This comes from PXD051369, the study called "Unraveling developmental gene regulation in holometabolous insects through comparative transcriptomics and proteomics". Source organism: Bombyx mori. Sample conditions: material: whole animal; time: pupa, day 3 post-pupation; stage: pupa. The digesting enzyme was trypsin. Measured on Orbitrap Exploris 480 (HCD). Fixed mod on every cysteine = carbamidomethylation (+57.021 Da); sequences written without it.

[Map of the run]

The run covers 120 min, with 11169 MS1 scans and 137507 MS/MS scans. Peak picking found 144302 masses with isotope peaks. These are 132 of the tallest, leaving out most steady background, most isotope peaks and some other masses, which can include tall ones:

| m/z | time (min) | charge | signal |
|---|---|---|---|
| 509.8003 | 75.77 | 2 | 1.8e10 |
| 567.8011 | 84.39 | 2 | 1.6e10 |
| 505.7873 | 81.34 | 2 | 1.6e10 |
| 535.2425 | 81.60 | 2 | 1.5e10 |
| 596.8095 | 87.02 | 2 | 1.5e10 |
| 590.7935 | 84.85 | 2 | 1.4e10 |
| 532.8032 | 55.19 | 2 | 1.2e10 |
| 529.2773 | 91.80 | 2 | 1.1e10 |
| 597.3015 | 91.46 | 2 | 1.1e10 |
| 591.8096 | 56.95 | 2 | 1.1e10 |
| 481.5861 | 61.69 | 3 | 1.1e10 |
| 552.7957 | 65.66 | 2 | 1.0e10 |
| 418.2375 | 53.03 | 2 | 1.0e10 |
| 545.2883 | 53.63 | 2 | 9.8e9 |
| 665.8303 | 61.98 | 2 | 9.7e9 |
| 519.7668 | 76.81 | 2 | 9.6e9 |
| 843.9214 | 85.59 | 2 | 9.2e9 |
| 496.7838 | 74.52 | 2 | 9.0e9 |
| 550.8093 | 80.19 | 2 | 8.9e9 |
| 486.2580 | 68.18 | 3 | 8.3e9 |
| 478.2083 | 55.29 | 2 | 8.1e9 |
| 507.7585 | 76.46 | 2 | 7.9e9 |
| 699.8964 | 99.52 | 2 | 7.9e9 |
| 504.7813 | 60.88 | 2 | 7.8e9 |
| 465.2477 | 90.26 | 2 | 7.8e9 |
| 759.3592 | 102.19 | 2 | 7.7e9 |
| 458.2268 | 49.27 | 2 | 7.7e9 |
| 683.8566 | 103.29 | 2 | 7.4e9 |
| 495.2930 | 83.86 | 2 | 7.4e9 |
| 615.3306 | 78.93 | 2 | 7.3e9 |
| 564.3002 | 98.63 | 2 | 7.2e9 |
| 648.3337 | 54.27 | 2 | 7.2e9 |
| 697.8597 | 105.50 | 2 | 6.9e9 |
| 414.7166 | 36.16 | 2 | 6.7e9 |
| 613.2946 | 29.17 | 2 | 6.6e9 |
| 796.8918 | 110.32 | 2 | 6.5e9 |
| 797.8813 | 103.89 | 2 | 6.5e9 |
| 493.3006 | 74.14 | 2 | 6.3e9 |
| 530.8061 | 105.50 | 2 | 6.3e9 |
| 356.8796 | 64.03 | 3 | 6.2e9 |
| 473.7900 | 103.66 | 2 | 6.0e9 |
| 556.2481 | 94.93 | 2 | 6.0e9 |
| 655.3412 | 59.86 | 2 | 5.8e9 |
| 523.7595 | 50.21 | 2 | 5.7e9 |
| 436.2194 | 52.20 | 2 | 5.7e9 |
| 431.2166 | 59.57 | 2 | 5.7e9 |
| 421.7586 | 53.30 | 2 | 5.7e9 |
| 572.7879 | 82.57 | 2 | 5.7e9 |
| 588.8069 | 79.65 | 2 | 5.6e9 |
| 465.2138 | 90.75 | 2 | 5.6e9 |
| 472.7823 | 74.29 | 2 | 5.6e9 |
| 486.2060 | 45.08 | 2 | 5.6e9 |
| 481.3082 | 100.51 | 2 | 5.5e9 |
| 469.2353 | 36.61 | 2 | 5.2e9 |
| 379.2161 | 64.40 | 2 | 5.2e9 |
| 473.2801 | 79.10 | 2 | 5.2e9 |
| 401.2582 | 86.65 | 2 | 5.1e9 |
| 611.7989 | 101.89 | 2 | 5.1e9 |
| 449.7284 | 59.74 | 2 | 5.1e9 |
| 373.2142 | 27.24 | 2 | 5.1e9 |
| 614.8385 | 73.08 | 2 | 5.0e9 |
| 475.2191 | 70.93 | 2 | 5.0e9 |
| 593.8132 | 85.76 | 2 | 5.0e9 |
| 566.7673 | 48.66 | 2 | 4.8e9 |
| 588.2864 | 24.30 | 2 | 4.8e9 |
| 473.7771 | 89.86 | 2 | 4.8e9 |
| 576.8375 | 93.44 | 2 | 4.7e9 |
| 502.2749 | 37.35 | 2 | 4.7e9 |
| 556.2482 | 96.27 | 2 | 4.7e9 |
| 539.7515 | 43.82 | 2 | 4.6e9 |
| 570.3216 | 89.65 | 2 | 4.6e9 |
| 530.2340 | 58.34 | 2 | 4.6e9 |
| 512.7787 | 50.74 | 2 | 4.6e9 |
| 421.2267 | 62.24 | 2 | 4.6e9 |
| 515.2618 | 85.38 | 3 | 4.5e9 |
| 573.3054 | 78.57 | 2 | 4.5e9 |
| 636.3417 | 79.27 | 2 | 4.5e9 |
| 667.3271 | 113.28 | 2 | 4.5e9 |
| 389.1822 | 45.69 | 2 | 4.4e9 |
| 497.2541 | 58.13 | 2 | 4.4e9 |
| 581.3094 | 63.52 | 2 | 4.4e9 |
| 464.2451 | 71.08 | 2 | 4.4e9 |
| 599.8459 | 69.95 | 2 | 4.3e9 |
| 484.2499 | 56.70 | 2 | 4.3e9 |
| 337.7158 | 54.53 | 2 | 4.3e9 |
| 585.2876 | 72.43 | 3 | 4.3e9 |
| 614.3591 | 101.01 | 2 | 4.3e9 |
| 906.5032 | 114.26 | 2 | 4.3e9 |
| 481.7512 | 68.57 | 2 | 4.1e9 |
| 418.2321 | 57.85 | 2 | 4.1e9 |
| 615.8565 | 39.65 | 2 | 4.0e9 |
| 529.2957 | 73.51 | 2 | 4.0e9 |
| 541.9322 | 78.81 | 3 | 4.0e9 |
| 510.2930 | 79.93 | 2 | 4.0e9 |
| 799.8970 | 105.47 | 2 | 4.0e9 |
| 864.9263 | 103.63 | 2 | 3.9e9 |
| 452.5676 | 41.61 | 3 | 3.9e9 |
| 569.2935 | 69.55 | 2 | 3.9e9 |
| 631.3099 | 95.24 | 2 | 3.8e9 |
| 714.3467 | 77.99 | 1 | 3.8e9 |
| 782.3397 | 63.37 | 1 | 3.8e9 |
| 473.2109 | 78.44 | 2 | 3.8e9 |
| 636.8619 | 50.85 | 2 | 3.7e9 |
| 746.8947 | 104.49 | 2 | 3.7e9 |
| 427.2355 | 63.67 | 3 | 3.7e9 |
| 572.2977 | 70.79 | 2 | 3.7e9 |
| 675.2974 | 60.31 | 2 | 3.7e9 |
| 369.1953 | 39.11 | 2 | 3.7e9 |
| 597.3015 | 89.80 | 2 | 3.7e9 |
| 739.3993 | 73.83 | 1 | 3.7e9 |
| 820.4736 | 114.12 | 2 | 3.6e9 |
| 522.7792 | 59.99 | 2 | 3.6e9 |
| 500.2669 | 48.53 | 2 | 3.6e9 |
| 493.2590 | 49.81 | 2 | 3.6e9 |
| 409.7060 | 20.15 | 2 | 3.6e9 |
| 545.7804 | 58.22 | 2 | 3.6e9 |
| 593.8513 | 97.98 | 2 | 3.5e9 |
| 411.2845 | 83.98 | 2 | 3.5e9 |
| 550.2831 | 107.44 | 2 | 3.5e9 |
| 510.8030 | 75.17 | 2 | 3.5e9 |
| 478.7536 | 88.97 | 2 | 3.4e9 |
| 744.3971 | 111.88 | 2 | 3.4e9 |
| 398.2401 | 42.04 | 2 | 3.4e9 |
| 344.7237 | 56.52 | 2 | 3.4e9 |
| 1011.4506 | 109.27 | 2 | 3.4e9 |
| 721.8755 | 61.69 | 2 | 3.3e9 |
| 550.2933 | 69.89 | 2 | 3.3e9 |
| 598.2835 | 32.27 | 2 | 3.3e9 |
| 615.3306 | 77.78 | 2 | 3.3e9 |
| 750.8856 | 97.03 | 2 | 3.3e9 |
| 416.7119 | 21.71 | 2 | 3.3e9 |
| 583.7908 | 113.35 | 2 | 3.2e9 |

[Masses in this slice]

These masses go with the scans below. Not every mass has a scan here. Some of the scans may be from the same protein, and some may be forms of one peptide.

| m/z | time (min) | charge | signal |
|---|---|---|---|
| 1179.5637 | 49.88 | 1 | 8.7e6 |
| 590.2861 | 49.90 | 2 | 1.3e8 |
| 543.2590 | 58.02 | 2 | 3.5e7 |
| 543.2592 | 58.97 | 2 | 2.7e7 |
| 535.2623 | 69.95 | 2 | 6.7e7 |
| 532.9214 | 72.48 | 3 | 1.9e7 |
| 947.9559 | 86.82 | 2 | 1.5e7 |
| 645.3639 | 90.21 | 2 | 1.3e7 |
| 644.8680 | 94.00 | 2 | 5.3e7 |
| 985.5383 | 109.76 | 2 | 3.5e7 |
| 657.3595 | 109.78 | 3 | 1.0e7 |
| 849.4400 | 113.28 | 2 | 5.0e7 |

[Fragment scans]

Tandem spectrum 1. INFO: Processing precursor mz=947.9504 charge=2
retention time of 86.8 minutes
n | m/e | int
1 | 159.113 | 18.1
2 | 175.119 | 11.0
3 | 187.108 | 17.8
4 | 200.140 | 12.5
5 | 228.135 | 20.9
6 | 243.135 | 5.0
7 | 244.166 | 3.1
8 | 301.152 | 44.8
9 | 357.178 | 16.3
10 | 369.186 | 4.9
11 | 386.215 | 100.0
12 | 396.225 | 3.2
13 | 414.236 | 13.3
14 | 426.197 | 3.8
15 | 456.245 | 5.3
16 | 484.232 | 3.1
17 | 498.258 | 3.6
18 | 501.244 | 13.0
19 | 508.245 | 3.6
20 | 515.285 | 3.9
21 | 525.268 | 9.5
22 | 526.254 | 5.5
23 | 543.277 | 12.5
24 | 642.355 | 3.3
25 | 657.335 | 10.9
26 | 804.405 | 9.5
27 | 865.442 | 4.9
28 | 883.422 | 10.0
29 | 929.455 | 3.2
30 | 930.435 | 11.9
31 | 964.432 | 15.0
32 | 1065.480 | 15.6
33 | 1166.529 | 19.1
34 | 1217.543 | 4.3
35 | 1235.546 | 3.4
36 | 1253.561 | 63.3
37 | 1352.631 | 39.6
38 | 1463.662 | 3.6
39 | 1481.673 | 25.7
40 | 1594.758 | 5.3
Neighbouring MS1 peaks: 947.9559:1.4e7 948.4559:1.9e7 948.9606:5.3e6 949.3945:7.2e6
Identified fragments: 175.119 -> y1; 386.215 -> y3; 501.244 -> y4; 657.335 -> y6; 804.405 -> y7; 964.432 -> y8; 1065.480 -> y9; 1166.529 -> y10; 1253.561 -> y11; 1352.631 -> y12; 1481.673 -> y13; 1594.758 -> y14; 187.108 -> b2; 301.152 -> b3; 414.236 -> b4; 543.277 -> b5; 369.186 -> y3-NH3; 1235.546 -> y11-H2O; 1463.662 -> y13-H2O; 396.225 -> b4-H2O; 525.268 -> b5-H2O; 526.254 -> b5-NH3; 159.113 -> a2; 515.285 -> a5; 200.140 -> internal-NL-CO; 228.135 -> internal-NL; 243.135 -> internal-LE; 357.178 -> internal-NLE; 426.197 -> internal-VDPN; 456.245 -> internal-VNLE
Sequence: SVNLEVSTTCFGVDPNR - very high
Protein: a variant or close relative of Peptidase M14 domain-containing protein (A0A8R2C9N3)

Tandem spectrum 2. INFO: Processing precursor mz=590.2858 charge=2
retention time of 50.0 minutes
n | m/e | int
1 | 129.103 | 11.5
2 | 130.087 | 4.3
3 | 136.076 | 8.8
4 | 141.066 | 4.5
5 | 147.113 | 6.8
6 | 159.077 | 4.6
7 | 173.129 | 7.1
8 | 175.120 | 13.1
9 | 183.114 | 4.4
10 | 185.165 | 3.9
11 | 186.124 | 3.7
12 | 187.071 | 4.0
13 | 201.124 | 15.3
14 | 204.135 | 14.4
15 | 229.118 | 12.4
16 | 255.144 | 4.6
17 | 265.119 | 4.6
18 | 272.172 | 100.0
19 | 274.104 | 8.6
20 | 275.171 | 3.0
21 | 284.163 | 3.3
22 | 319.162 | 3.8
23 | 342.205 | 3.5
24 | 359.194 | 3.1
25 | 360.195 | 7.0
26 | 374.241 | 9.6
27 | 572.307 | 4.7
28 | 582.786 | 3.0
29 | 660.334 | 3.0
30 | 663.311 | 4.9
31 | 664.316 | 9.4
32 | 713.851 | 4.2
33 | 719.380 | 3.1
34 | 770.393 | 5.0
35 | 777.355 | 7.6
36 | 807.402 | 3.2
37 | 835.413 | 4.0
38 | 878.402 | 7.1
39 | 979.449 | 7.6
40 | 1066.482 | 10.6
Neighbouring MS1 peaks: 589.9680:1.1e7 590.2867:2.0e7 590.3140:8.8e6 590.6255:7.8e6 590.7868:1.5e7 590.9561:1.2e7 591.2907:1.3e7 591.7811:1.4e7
Identified fragments: 175.120 -> y1; 272.172 -> y2; 663.311 -> y5; 777.355 -> y6; 878.402 -> y7; 979.449 -> y8; 1066.482 -> y9; 201.124 -> b2; 255.144 -> y2-NH3; 183.114 -> b2-H2O; 284.163 -> b3-H2O; 173.129 -> a2
Sequence: ISTTNFEDPR - very high
Protein: Peptidase M14 domain-containing protein (A0A8R2C9N3)

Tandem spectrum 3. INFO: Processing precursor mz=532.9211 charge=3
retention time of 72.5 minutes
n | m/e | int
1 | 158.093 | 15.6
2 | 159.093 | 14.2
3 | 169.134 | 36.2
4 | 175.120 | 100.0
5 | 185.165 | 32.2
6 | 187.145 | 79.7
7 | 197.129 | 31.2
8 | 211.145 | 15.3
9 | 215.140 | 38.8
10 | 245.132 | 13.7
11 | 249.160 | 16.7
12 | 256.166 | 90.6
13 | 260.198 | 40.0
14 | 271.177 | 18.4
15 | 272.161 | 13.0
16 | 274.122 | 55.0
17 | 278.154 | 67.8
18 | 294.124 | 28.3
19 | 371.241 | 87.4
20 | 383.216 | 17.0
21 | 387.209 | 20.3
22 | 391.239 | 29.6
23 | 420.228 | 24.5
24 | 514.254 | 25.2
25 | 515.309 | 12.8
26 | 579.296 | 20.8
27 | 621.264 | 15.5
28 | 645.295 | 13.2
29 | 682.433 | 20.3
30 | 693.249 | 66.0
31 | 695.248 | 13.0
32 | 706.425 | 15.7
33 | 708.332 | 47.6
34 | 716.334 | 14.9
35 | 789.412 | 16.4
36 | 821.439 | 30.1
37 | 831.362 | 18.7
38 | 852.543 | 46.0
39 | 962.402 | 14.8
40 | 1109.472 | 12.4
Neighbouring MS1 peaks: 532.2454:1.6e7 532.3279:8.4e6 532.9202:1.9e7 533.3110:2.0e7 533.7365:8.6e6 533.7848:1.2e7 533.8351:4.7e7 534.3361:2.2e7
Identified fragments: 175.120 -> y1; 383.216 -> y3; 514.254 -> y4; 645.295 -> y5; 716.334 -> y6; 831.362 -> y7; 962.402 -> y8; 1109.472 -> y9; 158.093 -> y1-NH3
Sequence: KPVYFMDAMMHAR - very high
Protein: a variant or close relative of Peptidase M14 domain-containing protein (A0A8R2C9N3)

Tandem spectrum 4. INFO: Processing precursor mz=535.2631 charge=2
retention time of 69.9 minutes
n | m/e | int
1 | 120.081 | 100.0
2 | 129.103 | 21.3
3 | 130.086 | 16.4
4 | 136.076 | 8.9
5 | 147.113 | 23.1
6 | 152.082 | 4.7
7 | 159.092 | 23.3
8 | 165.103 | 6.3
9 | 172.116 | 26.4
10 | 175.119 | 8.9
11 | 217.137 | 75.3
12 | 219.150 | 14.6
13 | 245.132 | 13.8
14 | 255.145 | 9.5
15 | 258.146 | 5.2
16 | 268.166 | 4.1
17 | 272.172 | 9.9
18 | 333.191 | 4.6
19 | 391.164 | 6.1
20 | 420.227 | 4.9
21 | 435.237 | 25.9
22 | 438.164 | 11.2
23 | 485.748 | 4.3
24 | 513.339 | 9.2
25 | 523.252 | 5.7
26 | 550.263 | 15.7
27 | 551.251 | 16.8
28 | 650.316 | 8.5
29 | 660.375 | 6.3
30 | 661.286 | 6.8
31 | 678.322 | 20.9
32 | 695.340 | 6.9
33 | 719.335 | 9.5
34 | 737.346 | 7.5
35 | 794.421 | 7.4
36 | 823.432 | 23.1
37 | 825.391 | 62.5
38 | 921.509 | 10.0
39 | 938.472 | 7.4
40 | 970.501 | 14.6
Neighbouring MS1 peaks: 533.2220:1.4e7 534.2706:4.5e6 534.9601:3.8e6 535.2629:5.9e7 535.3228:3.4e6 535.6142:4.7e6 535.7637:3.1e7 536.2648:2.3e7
Identified fragments: 175.119 -> y1; 272.172 -> y2; 435.237 -> y3; 550.263 -> y4; 678.322 -> y5; 825.391 -> y6; 938.472 -> y7; 245.132 -> b2; 255.145 -> y2-NH3; 217.137 -> a2; 391.164 -> internal-FQD; 120.081 -> imm F; 136.076 -> imm Y
Sequence: MIFQDYPR - very high
Protein: Peptidase M14 domain-containing protein (A0A8R2C9N3)

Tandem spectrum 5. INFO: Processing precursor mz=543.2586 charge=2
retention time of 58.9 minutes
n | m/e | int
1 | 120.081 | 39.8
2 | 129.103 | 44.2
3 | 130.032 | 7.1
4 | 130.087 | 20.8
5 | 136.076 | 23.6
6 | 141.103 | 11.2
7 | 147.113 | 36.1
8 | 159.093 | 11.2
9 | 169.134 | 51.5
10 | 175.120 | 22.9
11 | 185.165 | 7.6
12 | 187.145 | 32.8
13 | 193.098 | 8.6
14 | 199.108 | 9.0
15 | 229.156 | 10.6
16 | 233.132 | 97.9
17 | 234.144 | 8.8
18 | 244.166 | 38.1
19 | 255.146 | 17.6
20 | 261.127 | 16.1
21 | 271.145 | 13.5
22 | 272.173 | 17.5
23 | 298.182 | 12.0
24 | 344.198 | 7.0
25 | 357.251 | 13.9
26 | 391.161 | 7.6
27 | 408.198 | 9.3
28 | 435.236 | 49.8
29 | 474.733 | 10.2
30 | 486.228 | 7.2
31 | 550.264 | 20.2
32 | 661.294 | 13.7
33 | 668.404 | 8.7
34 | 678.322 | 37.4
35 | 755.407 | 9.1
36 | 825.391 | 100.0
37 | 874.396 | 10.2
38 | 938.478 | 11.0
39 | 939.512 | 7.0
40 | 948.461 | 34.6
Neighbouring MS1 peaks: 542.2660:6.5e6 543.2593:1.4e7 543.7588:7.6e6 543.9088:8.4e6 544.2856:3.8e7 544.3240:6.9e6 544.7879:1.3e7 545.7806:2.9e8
Against scan 4, this peptide measures about 15.99 Da heavier. Shared peaks include that scan's y1, y2, y3, y4, y5, y6 and y7. Moved by the same mass: that scan's b2 to 261.127.
Identified fragments: 175.120 -> y1; 272.173 -> y2; 435.236 -> y3; 550.264 -> y4; 678.322 -> y5; 825.391 -> y6; 938.478 -> y7; 261.127 -> b2; 408.198 -> b3; 255.146 -> y2-NH3; 661.294 -> y5-NH3; 344.198 -> b3-CH4SO; 233.132 -> a2; 391.161 -> internal-FQD; 120.081 -> imm F; 136.076 -> imm Y
Sequence: M[Oxidation]IFQDYPR - very high
Protein: Peptidase M14 domain-containing protein (A0A8R2C9N3)

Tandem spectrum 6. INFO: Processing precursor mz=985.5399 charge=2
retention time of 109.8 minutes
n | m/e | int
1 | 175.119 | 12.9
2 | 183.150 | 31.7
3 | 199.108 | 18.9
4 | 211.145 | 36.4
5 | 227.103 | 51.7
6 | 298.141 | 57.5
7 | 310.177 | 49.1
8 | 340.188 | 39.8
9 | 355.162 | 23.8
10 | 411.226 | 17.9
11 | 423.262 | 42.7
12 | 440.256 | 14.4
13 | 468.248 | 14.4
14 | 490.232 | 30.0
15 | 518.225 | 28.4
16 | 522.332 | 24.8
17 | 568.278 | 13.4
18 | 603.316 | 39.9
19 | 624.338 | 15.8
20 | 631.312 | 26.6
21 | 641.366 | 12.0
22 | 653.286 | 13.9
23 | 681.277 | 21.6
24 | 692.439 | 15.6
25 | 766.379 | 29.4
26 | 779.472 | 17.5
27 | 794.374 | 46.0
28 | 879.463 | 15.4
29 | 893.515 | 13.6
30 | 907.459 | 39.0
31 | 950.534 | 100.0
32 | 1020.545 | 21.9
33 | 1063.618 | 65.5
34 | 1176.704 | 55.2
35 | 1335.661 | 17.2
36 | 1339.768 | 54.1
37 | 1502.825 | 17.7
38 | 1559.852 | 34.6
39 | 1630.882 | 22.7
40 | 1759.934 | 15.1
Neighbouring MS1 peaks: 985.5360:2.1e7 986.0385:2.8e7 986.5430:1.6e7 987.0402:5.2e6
Identified fragments: 310.177 -> y2; 423.262 -> y3; 522.332 -> y4; 692.439 -> y6; 779.472 -> y7; 893.515 -> y8; 950.534 -> y9; 1063.618 -> y10; 1176.704 -> y11; 1339.768 -> y12; 1502.825 -> y13; 1559.852 -> y14; 1630.882 -> y15; 1759.934 -> y16; 211.145 -> b2; 340.188 -> b3; 411.226 -> b4; 468.248 -> b5; 631.312 -> b6; 794.374 -> b7; 907.459 -> b8; 1020.545 -> b9; 1335.661 -> b13; 183.150 -> a2; 603.316 -> a6; 766.379 -> a7; 879.463 -> a8; 199.108 -> internal-PE-CO; 227.103 -> internal-PE; 298.141 -> internal-PEA; 355.162 -> internal-PEAG; 518.225 -> internal-PEAGY
Sequence: LPEAGYYLIGNSGLVLYK - very high
Protein: a variant or close relative of Peptidase M14 domain-containing protein (A0A8R2C9N3)

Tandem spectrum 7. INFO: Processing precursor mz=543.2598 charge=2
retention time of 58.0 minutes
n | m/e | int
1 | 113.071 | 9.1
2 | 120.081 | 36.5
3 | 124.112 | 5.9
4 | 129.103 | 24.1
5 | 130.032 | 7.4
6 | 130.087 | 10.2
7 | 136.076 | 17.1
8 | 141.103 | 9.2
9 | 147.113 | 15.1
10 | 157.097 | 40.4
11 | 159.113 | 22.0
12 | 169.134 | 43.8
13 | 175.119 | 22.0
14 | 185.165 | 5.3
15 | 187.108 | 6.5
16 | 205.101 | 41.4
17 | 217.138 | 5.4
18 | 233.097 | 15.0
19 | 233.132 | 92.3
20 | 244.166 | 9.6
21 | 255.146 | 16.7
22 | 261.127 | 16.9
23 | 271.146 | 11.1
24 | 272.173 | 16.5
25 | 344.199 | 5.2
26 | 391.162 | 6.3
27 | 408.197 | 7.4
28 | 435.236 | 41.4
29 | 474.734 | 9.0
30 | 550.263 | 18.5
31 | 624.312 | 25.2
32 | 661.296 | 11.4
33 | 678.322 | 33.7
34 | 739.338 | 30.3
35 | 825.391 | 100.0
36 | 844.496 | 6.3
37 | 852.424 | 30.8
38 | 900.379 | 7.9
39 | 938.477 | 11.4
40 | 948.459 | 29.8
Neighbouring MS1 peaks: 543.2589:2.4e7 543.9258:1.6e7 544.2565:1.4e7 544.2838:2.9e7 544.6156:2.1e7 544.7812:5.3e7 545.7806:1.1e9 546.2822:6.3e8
Same precursor as scan 5. The peaks in common include scan 5's b3, y1, y2, y3, y4, y5, y6 and y7.
Identified fragments: 175.119 -> y1; 272.173 -> y2; 435.236 -> y3; 550.263 -> y4; 678.322 -> y5; 825.391 -> y6; 938.477 -> y7; 261.127 -> b2; 408.197 -> b3; 255.146 -> y2-NH3; 661.296 -> y5-NH3; 344.199 -> b3-CH4SO; 233.132 -> a2; 391.162 -> internal-FQD; 120.081 -> imm F; 136.076 -> imm Y
Sequence: M[Oxidation]IFQDYPR - very high
Protein: Peptidase M14 domain-containing protein (A0A8R2C9N3)

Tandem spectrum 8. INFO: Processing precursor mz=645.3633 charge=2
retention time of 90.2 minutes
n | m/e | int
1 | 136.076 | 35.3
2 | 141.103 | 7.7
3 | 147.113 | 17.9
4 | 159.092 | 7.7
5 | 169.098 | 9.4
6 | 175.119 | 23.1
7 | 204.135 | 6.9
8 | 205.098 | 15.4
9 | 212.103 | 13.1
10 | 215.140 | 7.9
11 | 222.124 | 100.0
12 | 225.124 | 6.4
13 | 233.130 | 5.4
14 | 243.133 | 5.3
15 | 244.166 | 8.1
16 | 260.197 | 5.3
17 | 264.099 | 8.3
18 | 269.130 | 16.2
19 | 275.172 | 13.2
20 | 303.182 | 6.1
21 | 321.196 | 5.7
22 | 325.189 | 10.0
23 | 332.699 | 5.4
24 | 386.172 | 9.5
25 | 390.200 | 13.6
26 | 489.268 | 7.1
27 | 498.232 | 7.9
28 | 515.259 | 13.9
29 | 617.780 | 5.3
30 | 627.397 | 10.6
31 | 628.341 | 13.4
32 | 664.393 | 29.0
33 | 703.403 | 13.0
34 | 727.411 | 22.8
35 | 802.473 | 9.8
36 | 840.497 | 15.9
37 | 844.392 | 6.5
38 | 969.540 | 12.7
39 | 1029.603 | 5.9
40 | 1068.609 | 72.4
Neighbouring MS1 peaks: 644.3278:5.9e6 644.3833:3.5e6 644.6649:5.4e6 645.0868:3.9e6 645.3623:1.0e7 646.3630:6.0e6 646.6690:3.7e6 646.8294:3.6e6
Identified fragments: 147.113 -> y1; 204.135 -> y2; 275.172 -> y3; 390.200 -> y4; 489.268 -> y5; 703.403 -> y7; 802.473 -> y8; 1029.603 -> y10; 233.130 -> a2; 325.189 -> internal-PNL; 136.076 -> imm Y
Sequence: YPNLVTLVN[Deamidated]AGK - high
Protein: Peptidase M14 domain-containing protein (A0A8R2C9N3)

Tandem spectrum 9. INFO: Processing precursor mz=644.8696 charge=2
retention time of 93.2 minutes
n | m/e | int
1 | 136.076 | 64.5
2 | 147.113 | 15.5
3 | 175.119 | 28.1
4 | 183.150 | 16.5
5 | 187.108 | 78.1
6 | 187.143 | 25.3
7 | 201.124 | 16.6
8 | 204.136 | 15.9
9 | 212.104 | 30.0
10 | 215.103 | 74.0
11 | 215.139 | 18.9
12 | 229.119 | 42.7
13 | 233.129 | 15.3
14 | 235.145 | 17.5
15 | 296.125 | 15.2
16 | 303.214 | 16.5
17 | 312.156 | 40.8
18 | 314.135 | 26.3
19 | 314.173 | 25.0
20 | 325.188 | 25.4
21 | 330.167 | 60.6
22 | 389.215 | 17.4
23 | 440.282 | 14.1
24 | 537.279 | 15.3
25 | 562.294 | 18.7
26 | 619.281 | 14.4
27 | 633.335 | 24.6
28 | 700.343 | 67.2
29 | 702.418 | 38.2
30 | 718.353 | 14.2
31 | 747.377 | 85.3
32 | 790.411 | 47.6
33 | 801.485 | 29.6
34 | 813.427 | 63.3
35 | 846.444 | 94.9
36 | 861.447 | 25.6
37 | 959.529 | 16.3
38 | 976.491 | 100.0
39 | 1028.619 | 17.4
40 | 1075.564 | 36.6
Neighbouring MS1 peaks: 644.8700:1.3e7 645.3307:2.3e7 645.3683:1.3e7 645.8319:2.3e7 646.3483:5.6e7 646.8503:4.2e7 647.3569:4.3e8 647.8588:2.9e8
Against scan 8, the neutral mass is about 0.99 Da lighter. Shared peaks include that scan's y1 and y2. Moved by the same mass: that scan's y4 to 389.215, y7 to 702.418, y8 to 801.485, y10 to 1028.619.
Identified fragments: 147.113 -> y1; 204.136 -> y2; 389.215 -> y4; 702.418 -> y7; 801.485 -> y8; 1028.619 -> y10; 187.108 -> y2-NH3; 233.129 -> a2; 325.188 -> internal-PNL; 136.076 -> imm Y
Sequence: YPNLVTLVNAGK - very high
Protein: Peptidase M14 domain-containing protein (A0A8R2C9N3)
Looks chimeric with: DVVYLYQFSR/2 at m/z 645.33, with 175.119 -> y1; 215.103 -> b2; 314.173 -> b3; 537.279 -> y4; 700.343 -> y5; 813.427 -> y6; 976.491 -> y7; 1075.564 -> y8

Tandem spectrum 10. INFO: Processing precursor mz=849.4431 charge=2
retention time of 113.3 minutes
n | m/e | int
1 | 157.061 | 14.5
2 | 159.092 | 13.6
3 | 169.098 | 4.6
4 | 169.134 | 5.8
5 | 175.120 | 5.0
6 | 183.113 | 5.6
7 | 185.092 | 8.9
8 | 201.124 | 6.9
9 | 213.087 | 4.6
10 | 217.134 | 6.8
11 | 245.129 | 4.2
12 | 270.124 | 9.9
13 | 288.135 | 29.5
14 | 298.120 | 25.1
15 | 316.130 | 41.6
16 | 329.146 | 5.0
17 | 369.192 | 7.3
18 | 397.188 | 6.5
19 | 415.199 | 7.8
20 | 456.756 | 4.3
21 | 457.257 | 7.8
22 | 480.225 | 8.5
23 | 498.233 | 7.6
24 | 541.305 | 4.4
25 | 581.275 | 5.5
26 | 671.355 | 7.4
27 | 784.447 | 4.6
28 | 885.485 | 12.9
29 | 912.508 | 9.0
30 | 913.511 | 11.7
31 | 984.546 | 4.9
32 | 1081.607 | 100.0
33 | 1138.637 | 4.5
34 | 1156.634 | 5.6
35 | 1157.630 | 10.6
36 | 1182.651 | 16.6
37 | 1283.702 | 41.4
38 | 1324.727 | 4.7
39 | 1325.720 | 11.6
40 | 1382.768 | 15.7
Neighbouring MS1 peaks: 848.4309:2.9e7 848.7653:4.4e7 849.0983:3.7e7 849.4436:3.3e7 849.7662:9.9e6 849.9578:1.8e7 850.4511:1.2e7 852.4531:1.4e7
Identified fragments: 175.120 -> y1; 671.355 -> y5; 784.447 -> y6; 885.485 -> y7; 984.546 -> y8; 1081.607 -> y9; 541.305 -> y9^2; 1182.651 -> y10; 1283.702 -> y11; 1382.768 -> y12; 316.130 -> b2; 415.199 -> b3; 298.120 -> b2-H2O; 397.188 -> b3-H2O; 498.233 -> b4-H2O; 288.135 -> a2; 183.113 -> internal-VT-H2O; 201.124 -> internal-VT; 159.092 -> imm W
Sequence: EWVTTPVTIYSVFR - high
Protein: a variant or close relative of Peptidase M14 domain-containing protein (A0A8R2C9N3)

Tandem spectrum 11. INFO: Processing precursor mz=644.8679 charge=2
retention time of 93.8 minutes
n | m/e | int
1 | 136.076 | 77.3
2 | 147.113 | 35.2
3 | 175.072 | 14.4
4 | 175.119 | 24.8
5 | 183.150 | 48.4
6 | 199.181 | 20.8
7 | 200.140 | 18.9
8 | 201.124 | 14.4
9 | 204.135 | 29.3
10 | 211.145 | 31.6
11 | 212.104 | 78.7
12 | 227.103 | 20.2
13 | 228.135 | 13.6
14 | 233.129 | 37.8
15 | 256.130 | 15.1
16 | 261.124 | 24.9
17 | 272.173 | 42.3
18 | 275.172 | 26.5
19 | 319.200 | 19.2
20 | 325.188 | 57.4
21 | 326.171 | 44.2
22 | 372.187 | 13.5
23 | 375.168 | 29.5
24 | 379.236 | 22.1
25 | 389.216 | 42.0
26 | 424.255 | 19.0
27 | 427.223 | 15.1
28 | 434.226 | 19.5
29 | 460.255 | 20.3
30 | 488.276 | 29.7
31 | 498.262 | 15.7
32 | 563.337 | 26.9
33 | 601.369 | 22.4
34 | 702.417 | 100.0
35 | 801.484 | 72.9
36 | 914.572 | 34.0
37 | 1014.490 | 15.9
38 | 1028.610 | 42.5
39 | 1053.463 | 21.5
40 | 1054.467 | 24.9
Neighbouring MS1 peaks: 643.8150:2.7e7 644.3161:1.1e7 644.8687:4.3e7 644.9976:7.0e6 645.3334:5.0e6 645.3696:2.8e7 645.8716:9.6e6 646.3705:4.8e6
Same precursor as scan 9. The peaks in common include that scan's y1, y2, y4, y7, y8 and y10.
Identified fragments: 147.113 -> y1; 204.135 -> y2; 275.172 -> y3; 389.216 -> y4; 601.369 -> y6; 702.417 -> y7; 801.484 -> y8; 914.572 -> y9; 1028.610 -> y10; 563.337 -> y11^2; 261.124 -> b2; 375.168 -> b3; 372.187 -> y4-NH3; 233.129 -> a2; 200.140 -> internal-NL-CO; 201.124 -> internal-VT; 212.104 -> internal-PN; 228.135 -> internal-NL; 325.188 -> internal-PNL; 424.255 -> internal-PNLV; 136.076 -> imm Y
Sequence: YPNLVTLVNAGK - very high
Protein: Peptidase M14 domain-containing protein (A0A8R2C9N3)

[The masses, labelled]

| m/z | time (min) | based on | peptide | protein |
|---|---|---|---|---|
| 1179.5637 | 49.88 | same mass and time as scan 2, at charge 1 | ISTTNFEDPR | Peptidase M14 domain-containing protein (A0A8R2C9N3) |
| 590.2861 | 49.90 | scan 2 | ISTTNFEDPR | Peptidase M14 domain-containing protein (A0A8R2C9N3) |
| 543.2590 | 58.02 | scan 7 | M[Oxidation]IFQDYPR | Peptidase M14 domain-containing protein (A0A8R2C9N3) |
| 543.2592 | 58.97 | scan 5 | M[Oxidation]IFQDYPR | Peptidase M14 domain-containing protein (A0A8R2C9N3) |
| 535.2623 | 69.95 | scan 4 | MIFQDYPR | Peptidase M14 domain-containing protein (A0A8R2C9N3) |
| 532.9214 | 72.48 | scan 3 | KPVYFMDAMMHAR | a variant or close relative of Peptidase M14 domain-containing protein (A0A8R2C9N3) |
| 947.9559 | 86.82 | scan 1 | SVNLEVSTTCFGVDPNR | a variant or close relative of Peptidase M14 domain-containing protein (A0A8R2C9N3) |
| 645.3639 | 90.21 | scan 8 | YPNLVTLVN[Deamidated]AGK | Peptidase M14 domain-containing protein (A0A8R2C9N3) |
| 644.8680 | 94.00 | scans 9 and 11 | YPNLVTLVNAGK | Peptidase M14 domain-containing protein (A0A8R2C9N3) |
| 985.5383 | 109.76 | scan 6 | LPEAGYYLIGNSGLVLYK | a variant or close relative of Peptidase M14 domain-containing protein (A0A8R2C9N3) |
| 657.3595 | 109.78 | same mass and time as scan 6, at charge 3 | LPEAGYYLIGNSGLVLYK | a variant or close relative of Peptidase M14 domain-containing protein (A0A8R2C9N3) |
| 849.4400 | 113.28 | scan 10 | EWVTTPVTIYSVFR | a variant or close relative of Peptidase M14 domain-containing protein (A0A8R2C9N3) |

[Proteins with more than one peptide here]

- Scans 1, 2, 3, 4, 5, 6, 7, 8, 9, 10 and 11: 7 peptides of Peptidase M14 domain-containing protein (A0A8R2C9N3) or of its close relatives.